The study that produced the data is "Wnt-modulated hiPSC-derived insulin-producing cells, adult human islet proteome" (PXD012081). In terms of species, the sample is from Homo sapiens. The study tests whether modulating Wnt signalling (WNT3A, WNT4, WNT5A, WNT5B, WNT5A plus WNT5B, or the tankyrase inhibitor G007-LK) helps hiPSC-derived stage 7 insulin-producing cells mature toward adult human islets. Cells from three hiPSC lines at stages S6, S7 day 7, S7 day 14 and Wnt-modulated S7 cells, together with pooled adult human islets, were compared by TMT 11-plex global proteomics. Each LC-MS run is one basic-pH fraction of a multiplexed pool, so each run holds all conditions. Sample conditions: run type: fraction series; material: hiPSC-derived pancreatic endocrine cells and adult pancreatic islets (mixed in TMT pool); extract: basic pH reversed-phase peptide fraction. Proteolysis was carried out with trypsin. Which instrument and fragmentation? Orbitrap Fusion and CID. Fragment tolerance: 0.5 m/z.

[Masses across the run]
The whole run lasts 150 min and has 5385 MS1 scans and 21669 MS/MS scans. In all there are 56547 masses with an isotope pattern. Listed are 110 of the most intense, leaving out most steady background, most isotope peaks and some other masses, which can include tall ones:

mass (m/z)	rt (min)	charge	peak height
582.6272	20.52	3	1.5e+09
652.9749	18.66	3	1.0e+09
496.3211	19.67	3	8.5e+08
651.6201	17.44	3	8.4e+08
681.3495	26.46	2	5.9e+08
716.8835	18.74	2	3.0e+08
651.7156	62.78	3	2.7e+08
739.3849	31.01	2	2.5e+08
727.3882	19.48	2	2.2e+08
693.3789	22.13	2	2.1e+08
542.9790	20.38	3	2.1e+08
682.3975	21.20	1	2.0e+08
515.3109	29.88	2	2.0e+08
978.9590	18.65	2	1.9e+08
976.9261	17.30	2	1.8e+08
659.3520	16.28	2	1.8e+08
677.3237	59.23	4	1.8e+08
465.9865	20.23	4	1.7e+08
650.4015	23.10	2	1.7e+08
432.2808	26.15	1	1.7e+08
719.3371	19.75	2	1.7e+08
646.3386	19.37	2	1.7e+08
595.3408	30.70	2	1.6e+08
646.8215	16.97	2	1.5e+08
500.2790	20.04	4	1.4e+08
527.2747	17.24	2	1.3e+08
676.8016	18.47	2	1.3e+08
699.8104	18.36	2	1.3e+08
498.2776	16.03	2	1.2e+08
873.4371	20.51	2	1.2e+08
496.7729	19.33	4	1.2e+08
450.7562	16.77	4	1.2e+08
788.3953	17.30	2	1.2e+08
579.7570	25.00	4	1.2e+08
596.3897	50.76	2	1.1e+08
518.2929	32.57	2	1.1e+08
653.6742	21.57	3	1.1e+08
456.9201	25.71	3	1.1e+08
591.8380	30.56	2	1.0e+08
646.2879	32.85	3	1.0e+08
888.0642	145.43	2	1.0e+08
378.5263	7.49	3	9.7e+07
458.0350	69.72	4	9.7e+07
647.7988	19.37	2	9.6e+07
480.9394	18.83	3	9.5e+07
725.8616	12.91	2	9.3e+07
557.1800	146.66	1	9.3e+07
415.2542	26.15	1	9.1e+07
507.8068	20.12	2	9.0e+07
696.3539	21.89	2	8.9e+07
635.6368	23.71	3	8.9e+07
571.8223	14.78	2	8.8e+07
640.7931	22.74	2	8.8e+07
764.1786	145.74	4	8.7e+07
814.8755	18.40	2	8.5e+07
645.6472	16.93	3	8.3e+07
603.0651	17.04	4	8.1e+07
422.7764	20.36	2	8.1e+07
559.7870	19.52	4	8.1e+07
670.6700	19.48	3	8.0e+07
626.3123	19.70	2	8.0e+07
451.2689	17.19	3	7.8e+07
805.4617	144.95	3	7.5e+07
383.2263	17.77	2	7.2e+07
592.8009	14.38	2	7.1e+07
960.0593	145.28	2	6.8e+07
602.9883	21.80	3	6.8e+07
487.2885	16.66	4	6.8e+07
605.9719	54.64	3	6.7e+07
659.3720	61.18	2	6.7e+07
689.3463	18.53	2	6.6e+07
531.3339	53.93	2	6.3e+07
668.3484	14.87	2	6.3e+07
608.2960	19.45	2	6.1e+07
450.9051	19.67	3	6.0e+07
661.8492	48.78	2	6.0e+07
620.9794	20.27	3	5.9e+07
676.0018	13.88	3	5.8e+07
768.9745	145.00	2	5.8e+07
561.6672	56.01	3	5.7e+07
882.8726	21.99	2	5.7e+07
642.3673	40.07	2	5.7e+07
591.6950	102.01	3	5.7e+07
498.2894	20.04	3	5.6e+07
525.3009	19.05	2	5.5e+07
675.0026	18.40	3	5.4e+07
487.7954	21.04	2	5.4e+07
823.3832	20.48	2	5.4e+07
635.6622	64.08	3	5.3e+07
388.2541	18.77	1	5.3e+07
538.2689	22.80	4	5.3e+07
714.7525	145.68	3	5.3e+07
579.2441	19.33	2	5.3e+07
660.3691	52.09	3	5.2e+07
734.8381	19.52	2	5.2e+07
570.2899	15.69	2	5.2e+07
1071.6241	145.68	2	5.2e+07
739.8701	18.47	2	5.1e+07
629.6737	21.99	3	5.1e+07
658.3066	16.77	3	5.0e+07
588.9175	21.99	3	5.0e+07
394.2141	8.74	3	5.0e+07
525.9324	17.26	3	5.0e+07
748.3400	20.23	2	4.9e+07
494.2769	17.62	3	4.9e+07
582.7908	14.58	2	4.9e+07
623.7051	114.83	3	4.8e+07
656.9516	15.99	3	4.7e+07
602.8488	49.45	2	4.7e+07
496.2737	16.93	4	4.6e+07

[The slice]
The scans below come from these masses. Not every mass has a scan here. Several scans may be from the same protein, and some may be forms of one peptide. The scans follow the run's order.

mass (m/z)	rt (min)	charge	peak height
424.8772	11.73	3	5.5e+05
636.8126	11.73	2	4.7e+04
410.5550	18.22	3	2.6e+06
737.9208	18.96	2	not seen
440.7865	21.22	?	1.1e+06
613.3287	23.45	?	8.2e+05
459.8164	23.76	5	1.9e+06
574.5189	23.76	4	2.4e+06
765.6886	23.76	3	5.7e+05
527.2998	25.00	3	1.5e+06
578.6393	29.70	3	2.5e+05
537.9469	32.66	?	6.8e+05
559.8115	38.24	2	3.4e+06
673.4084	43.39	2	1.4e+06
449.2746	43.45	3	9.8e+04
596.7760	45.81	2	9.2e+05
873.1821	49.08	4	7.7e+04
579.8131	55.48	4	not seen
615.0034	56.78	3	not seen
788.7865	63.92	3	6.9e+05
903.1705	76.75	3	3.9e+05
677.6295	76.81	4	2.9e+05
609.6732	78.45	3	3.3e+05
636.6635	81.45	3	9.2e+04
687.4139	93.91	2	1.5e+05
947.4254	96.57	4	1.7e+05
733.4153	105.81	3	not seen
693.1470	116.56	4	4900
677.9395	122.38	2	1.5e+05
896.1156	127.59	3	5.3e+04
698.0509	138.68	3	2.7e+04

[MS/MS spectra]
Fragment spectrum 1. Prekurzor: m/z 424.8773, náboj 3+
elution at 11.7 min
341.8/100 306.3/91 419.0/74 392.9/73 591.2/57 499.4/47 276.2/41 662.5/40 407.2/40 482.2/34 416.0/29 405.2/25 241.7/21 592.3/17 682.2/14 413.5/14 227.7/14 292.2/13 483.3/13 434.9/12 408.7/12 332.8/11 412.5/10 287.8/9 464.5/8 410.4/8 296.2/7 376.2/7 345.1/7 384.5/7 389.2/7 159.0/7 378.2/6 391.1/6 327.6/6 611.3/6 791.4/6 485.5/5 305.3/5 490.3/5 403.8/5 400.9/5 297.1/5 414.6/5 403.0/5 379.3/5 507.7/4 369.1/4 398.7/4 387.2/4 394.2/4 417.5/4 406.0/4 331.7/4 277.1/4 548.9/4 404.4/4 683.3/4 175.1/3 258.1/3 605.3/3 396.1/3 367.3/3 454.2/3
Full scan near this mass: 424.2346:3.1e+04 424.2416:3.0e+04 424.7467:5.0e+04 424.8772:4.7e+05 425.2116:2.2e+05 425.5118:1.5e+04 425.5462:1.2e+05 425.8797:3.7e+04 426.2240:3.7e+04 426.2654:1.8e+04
Plausible peptides:
* (tmt)-DHEAWETR (confidence 99%)
From: Tubulin-specific chaperone D (TBCD, Q9BTW9)
Labelled peaks:
Imm-W 159.0
y1 175.1
b2²⁺ 241.7
y2-H2O 258.1
y2 276.2
y4²⁺ 296.2
b3²⁺ 306.3
y5²⁺ 331.7
b4-H2O²⁺ 332.8
b4²⁺ 341.8
b1 345.1
y6²⁺ 396.1
y3 405.2
y3 iso1 406.0
prec-H2O³⁺ 419.0
b5²⁺ 434.9
b2 482.2
b2 iso1 483.3
b6²⁺ 499.4
y4 591.2
y4 iso1 592.3
b3 611.3
y5 662.5
b4 682.2
b4 iso1 683.3
y6 791.4

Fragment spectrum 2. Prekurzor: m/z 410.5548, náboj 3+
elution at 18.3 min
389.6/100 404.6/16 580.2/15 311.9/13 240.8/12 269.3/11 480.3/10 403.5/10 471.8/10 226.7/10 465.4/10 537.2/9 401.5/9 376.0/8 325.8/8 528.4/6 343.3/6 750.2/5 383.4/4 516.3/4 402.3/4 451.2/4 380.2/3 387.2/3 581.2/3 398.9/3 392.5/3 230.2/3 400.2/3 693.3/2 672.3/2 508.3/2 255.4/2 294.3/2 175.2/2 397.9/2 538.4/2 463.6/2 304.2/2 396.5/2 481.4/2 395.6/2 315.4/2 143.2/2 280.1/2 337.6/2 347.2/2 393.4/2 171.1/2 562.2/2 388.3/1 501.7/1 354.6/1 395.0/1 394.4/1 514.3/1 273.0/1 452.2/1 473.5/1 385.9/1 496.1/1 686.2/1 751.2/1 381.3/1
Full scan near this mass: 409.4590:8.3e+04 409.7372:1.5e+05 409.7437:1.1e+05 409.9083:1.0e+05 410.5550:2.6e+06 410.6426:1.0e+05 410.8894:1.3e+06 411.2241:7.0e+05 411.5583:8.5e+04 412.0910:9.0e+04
Plausible peptides:
* (tmt)-LHGLEM(ox)ER (confidence 99%)
From: Kinesin-like protein KIFC1 (KIFC1, Q9BW19)
Labelled peaks:
y1 175.2
b2²⁺ 240.8
b3²⁺ 269.3
b4²⁺ 325.8
b1 343.3
y6²⁺ 376.0
prec-H2O³⁺ 404.6
y3 451.2
y3 iso1 452.2
b2 480.3
b2 iso1 481.4
b7²⁺ 528.4
b3 537.2
b3 iso1 538.4
y4 580.2
y4 iso1 581.2
y5 693.3
y6 750.2
y6 iso1 751.2

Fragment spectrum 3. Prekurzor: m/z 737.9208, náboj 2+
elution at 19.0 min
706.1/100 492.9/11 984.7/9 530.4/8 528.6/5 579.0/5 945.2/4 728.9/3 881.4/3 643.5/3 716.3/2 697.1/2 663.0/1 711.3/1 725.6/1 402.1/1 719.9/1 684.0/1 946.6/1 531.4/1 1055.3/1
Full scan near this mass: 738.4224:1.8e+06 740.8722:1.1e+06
Plausible peptides:
* (ac)-M(ox)ETAPK(tmt)PGK(tmt) (confidence 99%)
From: WD repeat-containing protein 46 (WDR46, O15213)
Labelled peaks:
y5²⁺ 492.9
y6²⁺ 528.6
y3 530.4
y3 iso1 531.4
y7²⁺ 579.0
y8²⁺ 643.5
prec-H2O²⁺ 728.9
b6 945.2
y5 984.7

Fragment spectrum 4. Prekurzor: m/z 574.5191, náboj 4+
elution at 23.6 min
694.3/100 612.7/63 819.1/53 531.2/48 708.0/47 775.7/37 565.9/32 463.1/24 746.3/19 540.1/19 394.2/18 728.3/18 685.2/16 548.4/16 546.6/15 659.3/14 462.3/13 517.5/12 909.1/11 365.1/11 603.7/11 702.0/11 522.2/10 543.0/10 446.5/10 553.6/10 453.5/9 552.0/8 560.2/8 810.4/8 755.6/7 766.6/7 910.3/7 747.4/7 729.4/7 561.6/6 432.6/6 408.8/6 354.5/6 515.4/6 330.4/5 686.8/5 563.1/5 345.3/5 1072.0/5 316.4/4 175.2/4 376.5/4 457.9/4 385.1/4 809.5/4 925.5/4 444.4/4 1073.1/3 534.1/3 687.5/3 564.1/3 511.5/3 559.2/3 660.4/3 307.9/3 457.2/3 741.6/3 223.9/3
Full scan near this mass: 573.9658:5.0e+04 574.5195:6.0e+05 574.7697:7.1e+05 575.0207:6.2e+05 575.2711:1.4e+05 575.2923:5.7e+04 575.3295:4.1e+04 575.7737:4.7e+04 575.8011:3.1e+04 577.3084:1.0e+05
Plausible peptides:
* (tmt)-DWQSYYYHHPQDRDR (confidence 99%)
From: Heterogeneous nuclear ribonucleoprotein U-like protein 2 (HNRNPUL2, Q1KMD3)
Labelled peaks:
y1 175.2
y7²⁺ 462.3
y10³⁺ 463.1
y11³⁺ 517.5
y8-NH3²⁺ or y8-H2O²⁺ 522.2
b2 531.2
y12³⁺ 546.6
y9²⁺ 612.7
b3 659.3
b3 iso1 660.4
b8²⁺ 686.8
y10²⁺ 694.3
b14³⁺ 708.0
b4-H2O 728.3
b4 746.3
b4 iso1 747.4
b9²⁺ 755.6
y11²⁺ 775.7
y12²⁺ 819.1
b12²⁺ 925.5

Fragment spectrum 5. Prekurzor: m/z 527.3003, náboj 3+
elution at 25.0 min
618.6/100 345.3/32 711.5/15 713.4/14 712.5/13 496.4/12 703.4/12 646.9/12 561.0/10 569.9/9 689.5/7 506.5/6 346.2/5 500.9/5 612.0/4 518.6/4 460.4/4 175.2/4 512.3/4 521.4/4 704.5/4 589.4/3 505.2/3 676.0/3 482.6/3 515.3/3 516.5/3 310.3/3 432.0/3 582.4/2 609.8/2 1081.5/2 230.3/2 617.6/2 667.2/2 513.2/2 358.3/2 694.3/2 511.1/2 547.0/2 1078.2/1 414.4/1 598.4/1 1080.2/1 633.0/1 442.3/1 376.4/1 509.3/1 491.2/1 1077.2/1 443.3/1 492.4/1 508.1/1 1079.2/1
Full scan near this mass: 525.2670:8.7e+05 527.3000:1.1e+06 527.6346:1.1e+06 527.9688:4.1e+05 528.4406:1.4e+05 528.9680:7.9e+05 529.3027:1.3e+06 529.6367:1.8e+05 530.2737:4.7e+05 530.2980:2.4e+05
Plausible peptides:
* (tmt)-QFK(tmt)EEDGLR (confidence 99%)
From: Vesicle-associated membrane protein-associated protein B/C (VAPB, O95292)
Labelled peaks:
y1 175.2
y3 345.3
b1 358.3
b3²⁺ 432.0
y4 460.4
b4²⁺ 496.4
prec-H2O³⁺ 521.4
b5²⁺ 561.0
y5 589.4
y8²⁺ 612.0
b6²⁺ 618.6
b7²⁺ 646.9
b8²⁺ 703.4

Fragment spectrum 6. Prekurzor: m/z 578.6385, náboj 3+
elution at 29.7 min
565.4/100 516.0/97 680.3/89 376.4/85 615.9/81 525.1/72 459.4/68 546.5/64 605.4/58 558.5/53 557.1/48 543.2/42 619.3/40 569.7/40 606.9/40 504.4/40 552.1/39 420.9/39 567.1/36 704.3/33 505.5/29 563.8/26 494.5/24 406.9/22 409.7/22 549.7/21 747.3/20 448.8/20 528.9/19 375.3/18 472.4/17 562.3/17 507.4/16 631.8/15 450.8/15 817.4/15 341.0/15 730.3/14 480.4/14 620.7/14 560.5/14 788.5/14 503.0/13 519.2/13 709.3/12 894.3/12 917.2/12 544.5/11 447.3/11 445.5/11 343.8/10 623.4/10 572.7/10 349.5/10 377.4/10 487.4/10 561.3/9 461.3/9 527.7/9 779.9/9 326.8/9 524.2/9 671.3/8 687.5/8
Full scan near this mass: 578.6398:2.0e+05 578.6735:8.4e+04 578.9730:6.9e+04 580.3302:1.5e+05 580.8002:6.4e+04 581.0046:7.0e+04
Plausible peptides:
* (tmt)-IEAHC(cam)FQNEK(tmt) (confidence 99%)
From: Secretion-regulating guanine nucleotide exchange factor (SERGEF, Q9UGK8)
Labelled peaks:
b4²⁺ 341.0
y1 376.4
y1 iso1 377.4
b5²⁺ 420.9
b2 472.4
b6²⁺ 494.5
y6²⁺ 527.7
b3 543.2
b7²⁺ 558.5
prec-H2O³⁺ 572.7
y3 619.3
y8²⁺ 631.8
b4 or b9²⁺ 680.3
y4-NH3 730.3
y4 747.3

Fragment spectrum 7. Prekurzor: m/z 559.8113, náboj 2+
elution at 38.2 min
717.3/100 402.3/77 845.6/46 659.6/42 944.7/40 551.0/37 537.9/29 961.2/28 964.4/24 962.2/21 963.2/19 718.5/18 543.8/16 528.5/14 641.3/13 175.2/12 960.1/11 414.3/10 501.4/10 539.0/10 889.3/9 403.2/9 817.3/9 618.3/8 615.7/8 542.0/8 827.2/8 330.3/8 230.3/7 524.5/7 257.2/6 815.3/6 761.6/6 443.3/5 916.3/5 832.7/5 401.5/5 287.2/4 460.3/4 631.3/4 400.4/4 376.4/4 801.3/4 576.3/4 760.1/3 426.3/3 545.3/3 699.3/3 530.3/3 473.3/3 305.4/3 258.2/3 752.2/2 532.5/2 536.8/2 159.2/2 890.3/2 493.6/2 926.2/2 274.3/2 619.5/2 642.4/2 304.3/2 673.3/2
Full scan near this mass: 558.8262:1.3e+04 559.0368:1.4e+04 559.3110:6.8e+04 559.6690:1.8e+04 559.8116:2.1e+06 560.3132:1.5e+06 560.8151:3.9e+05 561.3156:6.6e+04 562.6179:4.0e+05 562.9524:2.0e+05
Plausible peptides:
* (tmt)-GDVGTWVR (confidence 99%)
From: Tubulin-specific chaperone D (TBCD, Q9BTW9)
Labelled peaks:
Imm-W 159.2
y1 175.2
y2-NH3 257.2
y2 274.3
b1 287.2
b2 402.3
b2 iso1 403.2
y3-NH3 443.3
y3 460.3
a3 473.3
b3 501.4
prec-H2O²⁺ 551.0
y5 618.3
y5 iso1 619.5
b5 659.6
y6 717.3
y6 iso1 718.5
y7 832.7
b6 845.6
b7 944.7

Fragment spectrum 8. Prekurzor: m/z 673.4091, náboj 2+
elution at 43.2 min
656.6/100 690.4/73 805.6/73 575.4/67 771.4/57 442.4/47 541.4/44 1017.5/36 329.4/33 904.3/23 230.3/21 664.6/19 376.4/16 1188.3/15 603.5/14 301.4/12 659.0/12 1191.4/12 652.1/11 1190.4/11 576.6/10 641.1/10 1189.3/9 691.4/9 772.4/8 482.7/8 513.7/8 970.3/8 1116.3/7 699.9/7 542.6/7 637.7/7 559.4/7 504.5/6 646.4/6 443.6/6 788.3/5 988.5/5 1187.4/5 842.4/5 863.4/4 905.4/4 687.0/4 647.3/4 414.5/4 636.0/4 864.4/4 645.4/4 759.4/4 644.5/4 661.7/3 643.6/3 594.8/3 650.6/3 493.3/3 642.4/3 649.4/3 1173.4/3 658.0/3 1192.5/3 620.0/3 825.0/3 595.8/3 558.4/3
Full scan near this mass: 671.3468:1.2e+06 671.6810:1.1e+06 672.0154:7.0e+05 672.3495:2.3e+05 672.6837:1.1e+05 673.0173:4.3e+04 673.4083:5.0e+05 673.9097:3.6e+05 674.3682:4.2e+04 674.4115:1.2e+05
Plausible peptides:
* (tmt)-VLVN(deam)DAQK(tmt) (confidence 99%)
From: Transcription intermediary factor 1-beta (TRIM28, Q13263)
Labelled peaks:
a1 301.4
b1 329.4
y1 376.4
a2 414.5
b2 442.4
b2 iso1 443.6
y2 504.5
a3 513.7
b3 541.4
b3 iso1 542.6
y3-NH3 558.4
y3 575.4
y3 iso1 576.6
b4 656.6
prec-H2O²⁺ 664.6
y4 690.4
y4 iso1 691.4
b5 771.4
b5 iso1 772.4
y5 805.6
b6 842.4
y6 904.3
y6 iso1 905.4
y7 1017.5

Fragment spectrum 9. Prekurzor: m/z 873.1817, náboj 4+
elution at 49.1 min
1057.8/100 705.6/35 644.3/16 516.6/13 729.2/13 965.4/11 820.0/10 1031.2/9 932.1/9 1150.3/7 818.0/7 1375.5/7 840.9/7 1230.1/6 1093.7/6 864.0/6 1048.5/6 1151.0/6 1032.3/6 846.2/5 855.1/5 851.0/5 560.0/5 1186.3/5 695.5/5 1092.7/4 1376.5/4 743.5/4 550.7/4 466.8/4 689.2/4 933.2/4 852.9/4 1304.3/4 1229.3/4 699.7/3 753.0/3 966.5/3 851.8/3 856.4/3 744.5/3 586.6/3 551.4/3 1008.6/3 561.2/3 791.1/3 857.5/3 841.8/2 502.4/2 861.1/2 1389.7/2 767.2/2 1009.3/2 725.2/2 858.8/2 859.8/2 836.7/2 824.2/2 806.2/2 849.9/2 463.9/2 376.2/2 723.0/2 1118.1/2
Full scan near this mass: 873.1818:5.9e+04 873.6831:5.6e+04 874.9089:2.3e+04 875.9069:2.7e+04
Plausible peptides: unidentified

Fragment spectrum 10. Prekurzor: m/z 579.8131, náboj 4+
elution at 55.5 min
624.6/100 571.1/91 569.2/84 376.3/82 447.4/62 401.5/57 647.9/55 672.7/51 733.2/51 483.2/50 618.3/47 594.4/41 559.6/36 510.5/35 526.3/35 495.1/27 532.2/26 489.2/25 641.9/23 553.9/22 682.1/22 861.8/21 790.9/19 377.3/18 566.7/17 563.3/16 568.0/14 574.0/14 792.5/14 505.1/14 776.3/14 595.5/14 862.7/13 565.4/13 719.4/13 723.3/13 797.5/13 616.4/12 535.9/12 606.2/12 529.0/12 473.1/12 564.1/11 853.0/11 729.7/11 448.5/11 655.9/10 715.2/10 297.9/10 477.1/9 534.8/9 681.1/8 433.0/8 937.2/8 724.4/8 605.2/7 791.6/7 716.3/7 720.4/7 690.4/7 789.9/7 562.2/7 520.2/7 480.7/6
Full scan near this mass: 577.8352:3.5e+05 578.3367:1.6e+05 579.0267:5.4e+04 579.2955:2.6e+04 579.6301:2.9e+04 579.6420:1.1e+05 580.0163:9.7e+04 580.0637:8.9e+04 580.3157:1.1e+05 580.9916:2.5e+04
Plausible peptides:
* (tmt)-LGEGEGSM(ox)TK(tmt)EEFAK(tmt) (confidence 99%)
From: Sorting nexin-5 (SNX5, Q9Y5X3)
Labelled peaks:
y3²⁺ 297.9
y1 376.3
y1 iso1 377.3
y2 447.4
y2 iso1 448.5
y3 594.4
y3 iso1 595.5
y7²⁺ 655.9
b5 715.2
y4 723.3
y4 iso1 724.4
y8²⁺ 729.7
b10²⁺ 733.2
b11²⁺ 797.5

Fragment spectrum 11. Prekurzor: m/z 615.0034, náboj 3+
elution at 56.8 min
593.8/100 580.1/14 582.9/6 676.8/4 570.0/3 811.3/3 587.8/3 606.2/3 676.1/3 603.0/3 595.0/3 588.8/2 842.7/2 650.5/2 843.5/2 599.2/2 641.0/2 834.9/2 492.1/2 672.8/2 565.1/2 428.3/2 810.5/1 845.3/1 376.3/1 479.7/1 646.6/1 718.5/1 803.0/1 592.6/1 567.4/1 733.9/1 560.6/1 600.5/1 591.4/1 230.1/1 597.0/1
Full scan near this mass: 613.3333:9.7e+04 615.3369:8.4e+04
Plausible peptides:
* (tmt)-M(ox)DNAYK(tmt)FPNLR (confidence 90%)
From: Aldehyde oxidase (AOX1, Q06278)
Labelled peaks:
b3 606.2
y9²⁺ 676.1

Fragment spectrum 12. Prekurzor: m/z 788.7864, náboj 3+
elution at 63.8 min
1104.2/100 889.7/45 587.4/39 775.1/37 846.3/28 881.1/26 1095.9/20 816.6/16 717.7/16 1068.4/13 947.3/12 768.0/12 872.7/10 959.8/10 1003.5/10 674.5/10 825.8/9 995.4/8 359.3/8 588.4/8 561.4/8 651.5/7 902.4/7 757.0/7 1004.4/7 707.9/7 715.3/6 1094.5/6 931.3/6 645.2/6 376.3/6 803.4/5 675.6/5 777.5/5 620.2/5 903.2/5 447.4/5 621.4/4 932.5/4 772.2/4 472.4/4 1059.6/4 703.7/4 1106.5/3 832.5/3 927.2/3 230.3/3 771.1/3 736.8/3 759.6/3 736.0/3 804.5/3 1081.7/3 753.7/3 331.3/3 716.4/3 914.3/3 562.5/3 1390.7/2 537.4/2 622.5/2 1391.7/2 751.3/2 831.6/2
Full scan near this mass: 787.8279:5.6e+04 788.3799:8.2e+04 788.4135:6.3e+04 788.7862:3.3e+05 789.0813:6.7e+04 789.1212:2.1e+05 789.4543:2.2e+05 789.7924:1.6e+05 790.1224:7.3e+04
Plausible peptides:
* (tmt)-EIDQTPYK(tmt)QEINAK(tmt) (confidence 99%)
From: Aldehyde oxidase (AOX1, Q06278)
Labelled peaks:
a1 331.3
b1 or y1-NH3 359.3
y1 376.3
y2 447.4
b2 472.4
y3 561.4
y3 iso1 562.5
b3 587.4
b3 iso1 588.4
y7²⁺ 645.2
y4 674.5
y4 iso1 675.6
b4 715.3
b4 iso1 716.4
b8²⁺ or y8-H2O²⁺ 717.7
y9²⁺ 775.1
y5 803.4
y5 iso1 804.5
b5 or y10-H2O²⁺ 816.6
y10²⁺ 825.8
b10²⁺ 846.3
y11²⁺ 889.7
y12²⁺ 947.3
b12²⁺ 959.8
b13²⁺ 995.4
y13²⁺ 1003.5

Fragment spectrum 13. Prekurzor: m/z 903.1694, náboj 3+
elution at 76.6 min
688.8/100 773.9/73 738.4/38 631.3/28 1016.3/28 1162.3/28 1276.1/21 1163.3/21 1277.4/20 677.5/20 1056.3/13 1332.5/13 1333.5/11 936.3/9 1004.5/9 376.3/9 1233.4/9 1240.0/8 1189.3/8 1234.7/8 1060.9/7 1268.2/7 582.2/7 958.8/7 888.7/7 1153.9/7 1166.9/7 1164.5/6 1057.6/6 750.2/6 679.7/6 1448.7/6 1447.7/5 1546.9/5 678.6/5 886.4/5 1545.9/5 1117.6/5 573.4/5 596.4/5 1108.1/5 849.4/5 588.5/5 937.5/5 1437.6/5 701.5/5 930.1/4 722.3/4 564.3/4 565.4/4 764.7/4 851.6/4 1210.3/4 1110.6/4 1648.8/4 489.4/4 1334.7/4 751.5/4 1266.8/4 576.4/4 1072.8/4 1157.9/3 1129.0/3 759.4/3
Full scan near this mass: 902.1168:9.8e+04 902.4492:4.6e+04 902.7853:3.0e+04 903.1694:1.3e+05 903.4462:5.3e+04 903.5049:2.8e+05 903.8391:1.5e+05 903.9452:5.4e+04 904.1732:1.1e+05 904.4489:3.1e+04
Plausible peptides:
* (tmt)-TASVLSK(tmt)DDVAPESGDTTVK(tmt) (confidence 99%)
From: Ribosomal L1 domain-containing protein 1 (RSL1D1, O76021)
Labelled peaks:
y1 376.3
b7²⁺ 573.4
b8²⁺ 631.3
y4 677.5
y4 iso1 678.6
b9²⁺ 688.8
b10²⁺ 738.4
b11²⁺ 773.9
y6 849.4
b13²⁺ 886.4
b14²⁺ 930.1
y7 936.3
y7 iso1 937.5
y15²⁺ 1004.5
b16²⁺ 1016.3
y9 1162.3
y9 iso1 1163.3
y19²⁺ 1189.3
y10 1233.4
y11 1332.5
y11 iso1 1333.5
y12 1447.7
y12 iso1 1448.7
b11 1545.9
b11 iso1 1546.9

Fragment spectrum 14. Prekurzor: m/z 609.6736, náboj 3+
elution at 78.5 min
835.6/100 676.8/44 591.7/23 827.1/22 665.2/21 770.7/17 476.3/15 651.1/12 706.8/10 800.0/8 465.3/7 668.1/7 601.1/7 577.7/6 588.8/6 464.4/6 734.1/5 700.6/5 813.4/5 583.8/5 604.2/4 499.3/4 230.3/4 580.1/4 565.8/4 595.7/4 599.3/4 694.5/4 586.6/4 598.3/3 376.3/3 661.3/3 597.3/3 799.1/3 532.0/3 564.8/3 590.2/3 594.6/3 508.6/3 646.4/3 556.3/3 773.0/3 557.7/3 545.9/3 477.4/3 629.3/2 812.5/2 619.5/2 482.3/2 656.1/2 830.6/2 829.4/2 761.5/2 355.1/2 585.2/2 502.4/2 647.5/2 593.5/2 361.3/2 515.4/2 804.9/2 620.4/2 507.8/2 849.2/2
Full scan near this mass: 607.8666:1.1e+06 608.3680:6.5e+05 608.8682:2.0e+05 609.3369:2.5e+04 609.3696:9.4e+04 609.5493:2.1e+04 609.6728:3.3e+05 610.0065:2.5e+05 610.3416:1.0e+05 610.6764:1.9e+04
Plausible peptides:
* (tmt)-MDNAYK(tmt)FPNLR (confidence 99%)
From: Aldehyde oxidase (AOX1, Q06278)
Labelled peaks:
b2 476.3
b2 iso1 477.4
y4 499.3
y7²⁺ 583.8
b3 590.2
b6²⁺ 591.7
y8²⁺ 619.5
y5 646.4
b4 661.3
b7²⁺ 665.2
y9²⁺ 676.8
b9²⁺ 770.7
b10²⁺ 827.1

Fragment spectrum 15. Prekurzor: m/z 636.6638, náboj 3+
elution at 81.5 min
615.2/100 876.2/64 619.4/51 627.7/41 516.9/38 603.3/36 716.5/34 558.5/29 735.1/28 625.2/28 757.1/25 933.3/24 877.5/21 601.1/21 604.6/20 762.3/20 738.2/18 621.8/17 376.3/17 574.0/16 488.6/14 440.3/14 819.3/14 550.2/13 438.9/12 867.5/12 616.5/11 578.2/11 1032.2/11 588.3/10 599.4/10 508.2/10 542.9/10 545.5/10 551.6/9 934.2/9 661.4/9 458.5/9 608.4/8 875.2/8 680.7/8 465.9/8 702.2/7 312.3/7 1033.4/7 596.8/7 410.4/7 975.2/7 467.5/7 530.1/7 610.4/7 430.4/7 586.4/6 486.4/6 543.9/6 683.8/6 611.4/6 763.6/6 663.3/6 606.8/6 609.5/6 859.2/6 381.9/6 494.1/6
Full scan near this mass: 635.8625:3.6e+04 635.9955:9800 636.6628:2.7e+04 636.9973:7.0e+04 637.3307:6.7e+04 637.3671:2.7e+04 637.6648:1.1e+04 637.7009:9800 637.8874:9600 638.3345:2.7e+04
Plausible peptides:
* (tmt)-LGTGGFGNVC(cam)LYQHR (confidence 99%)
From: Inhibitor of nuclear factor kappa-B kinase subunit alpha (CHUK, O15111)
Labelled peaks:
y3 440.3
y7²⁺ 488.6
b9²⁺ 516.9
y8²⁺ 545.5
y9²⁺ 574.0
b10²⁺ 596.8
y4 603.3
b5 615.2
y5 716.5
b12²⁺ 735.1
b6 762.3
b7 819.3
b14²⁺ 867.5
y6 876.2
b8 933.3
b8 iso1 934.2
y7 975.2

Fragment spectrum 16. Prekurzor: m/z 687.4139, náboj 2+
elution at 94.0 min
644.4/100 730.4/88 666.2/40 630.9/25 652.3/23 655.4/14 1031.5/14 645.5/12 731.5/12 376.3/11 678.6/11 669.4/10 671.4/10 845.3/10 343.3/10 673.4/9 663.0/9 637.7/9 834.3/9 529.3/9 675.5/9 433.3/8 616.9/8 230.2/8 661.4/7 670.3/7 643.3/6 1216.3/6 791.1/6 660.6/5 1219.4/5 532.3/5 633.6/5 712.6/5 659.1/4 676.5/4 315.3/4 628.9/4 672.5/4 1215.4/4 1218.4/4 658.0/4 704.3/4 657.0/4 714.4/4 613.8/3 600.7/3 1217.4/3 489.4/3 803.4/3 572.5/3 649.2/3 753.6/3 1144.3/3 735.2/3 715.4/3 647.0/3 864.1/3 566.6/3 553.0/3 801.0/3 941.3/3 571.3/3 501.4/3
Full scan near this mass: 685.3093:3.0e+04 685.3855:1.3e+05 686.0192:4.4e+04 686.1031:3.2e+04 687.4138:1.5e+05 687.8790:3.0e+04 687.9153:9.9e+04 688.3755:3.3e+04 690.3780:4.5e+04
Plausible peptides:
* (tmt)-LWDPTVGK(tmt) (confidence 99%)
From: Peroxisomal targeting signal 2 receptor (PEX7, O00628)
Labelled peaks:
a1 315.3
b1 343.3
y1 376.3
y2 433.3
a2 501.4
b2 529.3
y3 532.3
y4 633.6
b3 644.4
b3 iso1 645.5
prec-H2O²⁺ 678.6
y5-H2O 712.6
y5 730.4
y5 iso1 731.5
y6 845.3
y7 1031.5

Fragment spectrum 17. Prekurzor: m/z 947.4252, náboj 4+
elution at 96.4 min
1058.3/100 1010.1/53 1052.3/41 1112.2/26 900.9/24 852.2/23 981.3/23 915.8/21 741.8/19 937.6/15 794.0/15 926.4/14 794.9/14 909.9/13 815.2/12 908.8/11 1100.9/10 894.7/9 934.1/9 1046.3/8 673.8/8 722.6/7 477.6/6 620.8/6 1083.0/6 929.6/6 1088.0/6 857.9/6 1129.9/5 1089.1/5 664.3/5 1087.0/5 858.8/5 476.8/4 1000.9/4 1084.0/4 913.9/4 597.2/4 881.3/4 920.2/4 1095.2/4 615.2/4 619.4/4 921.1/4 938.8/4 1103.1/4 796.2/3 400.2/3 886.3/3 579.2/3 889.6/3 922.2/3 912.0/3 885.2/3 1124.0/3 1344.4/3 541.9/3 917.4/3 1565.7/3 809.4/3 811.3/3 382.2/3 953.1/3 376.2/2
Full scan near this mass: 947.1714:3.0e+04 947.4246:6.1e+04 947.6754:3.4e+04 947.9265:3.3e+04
Plausible peptides:
* QGSGSSQPMEVQEGYGFGSGDDPYSSAEPHVSGVK(tmt) (confidence 90%)
From: Transcription intermediary factor 1-beta (TRIM28, Q13263)
Labelled peaks:
y1 376.2
b5-NH3 400.2
y7²⁺ 476.8
b7-NH3 615.2
y4 619.4
y20³⁺ 741.8
y13²⁺ 794.0
y15²⁺ 908.8
b18²⁺ 913.9
y16²⁺ 937.6
y17²⁺ 981.3
y19²⁺ 1083.0
b22²⁺ 1100.9
b15 1565.7

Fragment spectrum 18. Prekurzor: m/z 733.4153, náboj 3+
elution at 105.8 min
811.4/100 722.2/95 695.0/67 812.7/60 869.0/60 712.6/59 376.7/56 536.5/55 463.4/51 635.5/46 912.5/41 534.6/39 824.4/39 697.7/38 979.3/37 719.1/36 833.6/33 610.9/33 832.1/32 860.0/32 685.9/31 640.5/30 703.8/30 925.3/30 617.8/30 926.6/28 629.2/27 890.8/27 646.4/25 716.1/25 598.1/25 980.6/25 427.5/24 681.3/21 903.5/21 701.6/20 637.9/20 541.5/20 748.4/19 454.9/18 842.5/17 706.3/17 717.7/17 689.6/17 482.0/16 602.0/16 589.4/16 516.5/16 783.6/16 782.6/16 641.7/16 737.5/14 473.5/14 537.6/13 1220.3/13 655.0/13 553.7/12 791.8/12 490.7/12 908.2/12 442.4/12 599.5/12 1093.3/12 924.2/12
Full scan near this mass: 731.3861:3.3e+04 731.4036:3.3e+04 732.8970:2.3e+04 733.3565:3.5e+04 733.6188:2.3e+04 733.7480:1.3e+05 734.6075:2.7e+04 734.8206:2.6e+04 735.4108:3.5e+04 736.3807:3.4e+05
Plausible peptides: no confident match

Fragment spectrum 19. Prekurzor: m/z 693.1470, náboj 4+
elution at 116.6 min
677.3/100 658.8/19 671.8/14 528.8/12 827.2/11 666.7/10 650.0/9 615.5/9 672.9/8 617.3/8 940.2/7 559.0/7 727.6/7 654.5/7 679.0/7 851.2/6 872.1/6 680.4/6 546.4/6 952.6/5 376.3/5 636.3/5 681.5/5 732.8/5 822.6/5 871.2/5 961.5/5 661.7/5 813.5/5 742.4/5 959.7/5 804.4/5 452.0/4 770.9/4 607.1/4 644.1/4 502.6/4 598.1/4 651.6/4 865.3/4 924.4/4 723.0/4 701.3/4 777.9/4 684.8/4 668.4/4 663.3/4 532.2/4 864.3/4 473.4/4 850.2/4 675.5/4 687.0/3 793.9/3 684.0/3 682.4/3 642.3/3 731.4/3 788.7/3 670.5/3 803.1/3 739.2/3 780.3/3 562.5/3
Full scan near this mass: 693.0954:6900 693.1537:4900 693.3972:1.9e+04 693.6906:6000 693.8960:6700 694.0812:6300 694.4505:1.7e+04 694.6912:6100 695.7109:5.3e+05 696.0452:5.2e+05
Plausible peptides:
* (tmt)-EK(tmt)GETLLSPLVM(ox)C(cam)GPHGLK(tmt) (confidence 99%)
From: Tight junction protein 1 (TJP1, Q07157)
Labelled peaks:
y1 376.3
y3 546.4
b7²⁺ 615.5
b8-H2O²⁺ 650.0
b8²⁺ 658.8
y16³⁺ 666.7
y13²⁺ 827.2

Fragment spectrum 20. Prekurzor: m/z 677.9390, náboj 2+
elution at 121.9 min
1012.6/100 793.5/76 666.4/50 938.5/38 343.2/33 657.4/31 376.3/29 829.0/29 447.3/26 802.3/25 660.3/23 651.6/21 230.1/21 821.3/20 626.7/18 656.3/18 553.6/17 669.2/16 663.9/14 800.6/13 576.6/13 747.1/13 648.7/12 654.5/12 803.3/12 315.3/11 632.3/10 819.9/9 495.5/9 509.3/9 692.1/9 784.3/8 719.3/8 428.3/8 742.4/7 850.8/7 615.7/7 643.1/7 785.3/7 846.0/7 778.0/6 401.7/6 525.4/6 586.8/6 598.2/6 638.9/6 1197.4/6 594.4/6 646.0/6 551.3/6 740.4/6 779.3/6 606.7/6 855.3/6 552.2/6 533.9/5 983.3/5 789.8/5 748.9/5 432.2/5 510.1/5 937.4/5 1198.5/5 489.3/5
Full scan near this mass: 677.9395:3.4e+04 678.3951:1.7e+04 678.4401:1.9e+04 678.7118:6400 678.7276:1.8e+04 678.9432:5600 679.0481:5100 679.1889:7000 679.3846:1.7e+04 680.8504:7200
Plausible peptides:
* (tmt)-LPLPESLK(tmt) (confidence 98%)
From: Protein-L-isoaspartate O-methyltransferase domain-containing protein 1 (PCMTD1, Q96MG8)
Labelled peaks:
a1 315.3
b1 343.2
y1 376.3
y5²⁺ 401.7
y2 489.3
a3 525.4
b3 553.6
y3 576.6
prec-H2O²⁺ 669.2
b5 779.3
y5 802.3
y5 iso1 803.3
y7 1012.6

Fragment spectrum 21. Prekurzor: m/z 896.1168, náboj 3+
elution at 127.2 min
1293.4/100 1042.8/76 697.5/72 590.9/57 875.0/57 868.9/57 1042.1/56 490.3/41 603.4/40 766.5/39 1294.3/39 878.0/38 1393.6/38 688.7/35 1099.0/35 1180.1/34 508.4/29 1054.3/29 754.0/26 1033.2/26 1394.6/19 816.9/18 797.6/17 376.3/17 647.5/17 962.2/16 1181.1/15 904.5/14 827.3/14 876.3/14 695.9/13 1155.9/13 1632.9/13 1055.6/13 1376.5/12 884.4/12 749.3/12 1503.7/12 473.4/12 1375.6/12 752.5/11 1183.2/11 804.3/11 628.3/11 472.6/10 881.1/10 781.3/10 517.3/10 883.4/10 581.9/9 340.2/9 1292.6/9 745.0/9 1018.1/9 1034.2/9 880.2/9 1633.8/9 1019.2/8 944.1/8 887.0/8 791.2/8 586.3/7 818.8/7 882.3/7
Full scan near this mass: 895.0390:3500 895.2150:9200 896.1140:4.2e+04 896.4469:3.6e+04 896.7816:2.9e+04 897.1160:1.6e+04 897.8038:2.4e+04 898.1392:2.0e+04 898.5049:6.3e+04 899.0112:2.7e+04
Plausible peptides:
* (tmt)-VGEC(cam)EASAM(ox)LPLEC(cam)QYLNK(tmt) (confidence 99%)
From: Negative elongation factor A (NELFA, Q9H3P2)
Labelled peaks:
y1 376.3
y2 490.3
b8²⁺ 517.3
b9-H2O²⁺ 581.9
y3-NH3 586.3
b9²⁺ 590.9
y3 603.4
b10²⁺ 647.5
b11²⁺ 695.9
y9²⁺ 697.5
y4-NH3 749.3
b12²⁺ 752.5
y10²⁺ 754.0
y4 766.5
b5 804.3
b13²⁺ 816.9
y11²⁺ 827.3
y5-H2O 876.3
b7-H2O 944.1
b7 962.2
b8 1033.2
b8 iso1 1034.2
b16²⁺ 1042.8
y6 1054.3
b17²⁺ 1099.0
b18²⁺ 1155.9
y7 1183.2
b10 1293.4
b10 iso1 1294.3
y9-NH3 1376.5
y9 1393.6
y9 iso1 1394.6
b12 1503.7

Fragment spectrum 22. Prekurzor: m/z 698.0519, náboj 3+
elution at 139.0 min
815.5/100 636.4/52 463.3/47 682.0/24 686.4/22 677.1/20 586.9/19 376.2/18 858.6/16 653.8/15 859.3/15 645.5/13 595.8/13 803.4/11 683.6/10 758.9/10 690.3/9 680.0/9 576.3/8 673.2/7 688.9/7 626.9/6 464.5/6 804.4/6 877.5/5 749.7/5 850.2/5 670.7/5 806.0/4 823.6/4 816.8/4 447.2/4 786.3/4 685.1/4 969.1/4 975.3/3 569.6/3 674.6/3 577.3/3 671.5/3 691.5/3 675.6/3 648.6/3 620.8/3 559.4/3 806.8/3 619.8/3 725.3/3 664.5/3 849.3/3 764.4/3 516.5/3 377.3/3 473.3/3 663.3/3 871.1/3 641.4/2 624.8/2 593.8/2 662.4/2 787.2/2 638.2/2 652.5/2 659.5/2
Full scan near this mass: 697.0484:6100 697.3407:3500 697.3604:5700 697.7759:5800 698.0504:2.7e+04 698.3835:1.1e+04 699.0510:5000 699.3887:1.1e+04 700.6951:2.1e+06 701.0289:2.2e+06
Plausible peptides:
* (tmt)-EIN(deam)DC(cam)IGGTVLNISK(tmt) (confidence 85%)
From: Ribosomal L1 domain-containing protein 1 (RSL1D1, O76021)
Labelled peaks:
y1 376.2
y1 iso1 377.3
y2 463.3
y2 iso1 464.5
y3 576.3
y3 iso1 577.3
b9-H2O²⁺ 586.9
b9²⁺ 595.8
b10-H2O²⁺ 636.4
b10²⁺ 645.5
y4 690.3
y4 iso1 691.5
b12²⁺ 758.9
y5 803.4
y5 iso1 804.4
b13²⁺ 815.5
y14-H2O²⁺ or b14²⁺ 858.6
b6 975.3

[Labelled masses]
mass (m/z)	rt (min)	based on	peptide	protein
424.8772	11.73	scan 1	(tmt)-DHEAWETR	TBCD
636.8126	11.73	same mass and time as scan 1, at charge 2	(tmt)-DHEAWETR	TBCD
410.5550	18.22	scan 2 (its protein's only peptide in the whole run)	(tmt)-LHGLEM(ox)ER	KIFC1 (rests on one peptide)
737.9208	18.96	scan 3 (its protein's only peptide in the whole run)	(ac)-M(ox)ETAPK(tmt)PGK(tmt)	WDR46 (rests on one peptide)
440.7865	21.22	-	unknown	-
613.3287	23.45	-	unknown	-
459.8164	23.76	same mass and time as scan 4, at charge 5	(tmt)-DWQSYYYHHPQDRDR	HNRNPUL2
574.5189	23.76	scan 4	(tmt)-DWQSYYYHHPQDRDR	HNRNPUL2
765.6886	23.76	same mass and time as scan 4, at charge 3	(tmt)-DWQSYYYHHPQDRDR	HNRNPUL2
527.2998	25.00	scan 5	(tmt)-QFK(tmt)EEDGLR	VAPB
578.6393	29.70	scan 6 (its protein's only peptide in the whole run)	(tmt)-IEAHC(cam)FQNEK(tmt)	SERGEF (rests on one peptide)
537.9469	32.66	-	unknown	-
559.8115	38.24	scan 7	(tmt)-GDVGTWVR	TBCD
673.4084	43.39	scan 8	(tmt)-VLVN(deam)DAQK(tmt)	TRIM28
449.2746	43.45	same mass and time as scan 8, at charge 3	(tmt)-VLVN(deam)DAQK(tmt)	TRIM28
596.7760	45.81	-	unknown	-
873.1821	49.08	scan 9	unknown	-
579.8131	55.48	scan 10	(tmt)-LGEGEGSM(ox)TK(tmt)EEFAK(tmt)	SNX5
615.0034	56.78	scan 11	(tmt)-M(ox)DNAYK(tmt)FPNLR	AOX1
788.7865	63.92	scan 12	(tmt)-EIDQTPYK(tmt)QEINAK(tmt)	AOX1
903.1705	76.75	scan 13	(tmt)-TASVLSK(tmt)DDVAPESGDTTVK(tmt)	RSL1D1
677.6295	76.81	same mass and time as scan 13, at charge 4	(tmt)-TASVLSK(tmt)DDVAPESGDTTVK(tmt)	RSL1D1
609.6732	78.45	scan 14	(tmt)-MDNAYK(tmt)FPNLR	AOX1
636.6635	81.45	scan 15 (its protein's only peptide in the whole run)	(tmt)-LGTGGFGNVC(cam)LYQHR	CHUK (rests on one peptide)
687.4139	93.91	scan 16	(tmt)-LWDPTVGK(tmt)	PEX7
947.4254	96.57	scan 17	QGSGSSQPMEVQEGYGFGSGDDPYSSAEPHVSGVK(tmt)	TRIM28
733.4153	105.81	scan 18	unknown	-
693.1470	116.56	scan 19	(tmt)-EK(tmt)GETLLSPLVM(ox)C(cam)GPHGLK(tmt)	TJP1
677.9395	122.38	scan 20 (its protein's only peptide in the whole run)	(tmt)-LPLPESLK(tmt)	PCMTD1 (rests on one peptide)
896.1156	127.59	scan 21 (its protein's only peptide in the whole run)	(tmt)-VGEC(cam)EASAM(ox)LPLEC(cam)QYLNK(tmt)	NELFA (rests on one peptide)
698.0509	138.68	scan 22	(tmt)-EIN(deam)DC(cam)IGGTVLNISK(tmt)	RSL1D1

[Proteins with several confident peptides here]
- Scans 1 and 7: 2 peptides of Tubulin-specific chaperone D (TBCD, Q9BTW9). These scans cover residues 143-150 and 865-872 of its 1192 residues.
- Scans 8 and 17: 2 peptides of Transcription intermediary factor 1-beta (TRIM28, Q13263). These scans cover residues 312-319 and 435-469 of its 835 residues.
- Scans 11, 12 and 14: 2 peptides of Aldehyde oxidase (AOX1, Q06278). These scans cover residues 894-904 and 958-971 of its 1338 residues.
- Scans 13 and 22: 2 peptides of Ribosomal L1 domain-containing protein 1 (RSL1D1, O76021). These scans cover residues 193-207 and 312-331 of its 490 residues.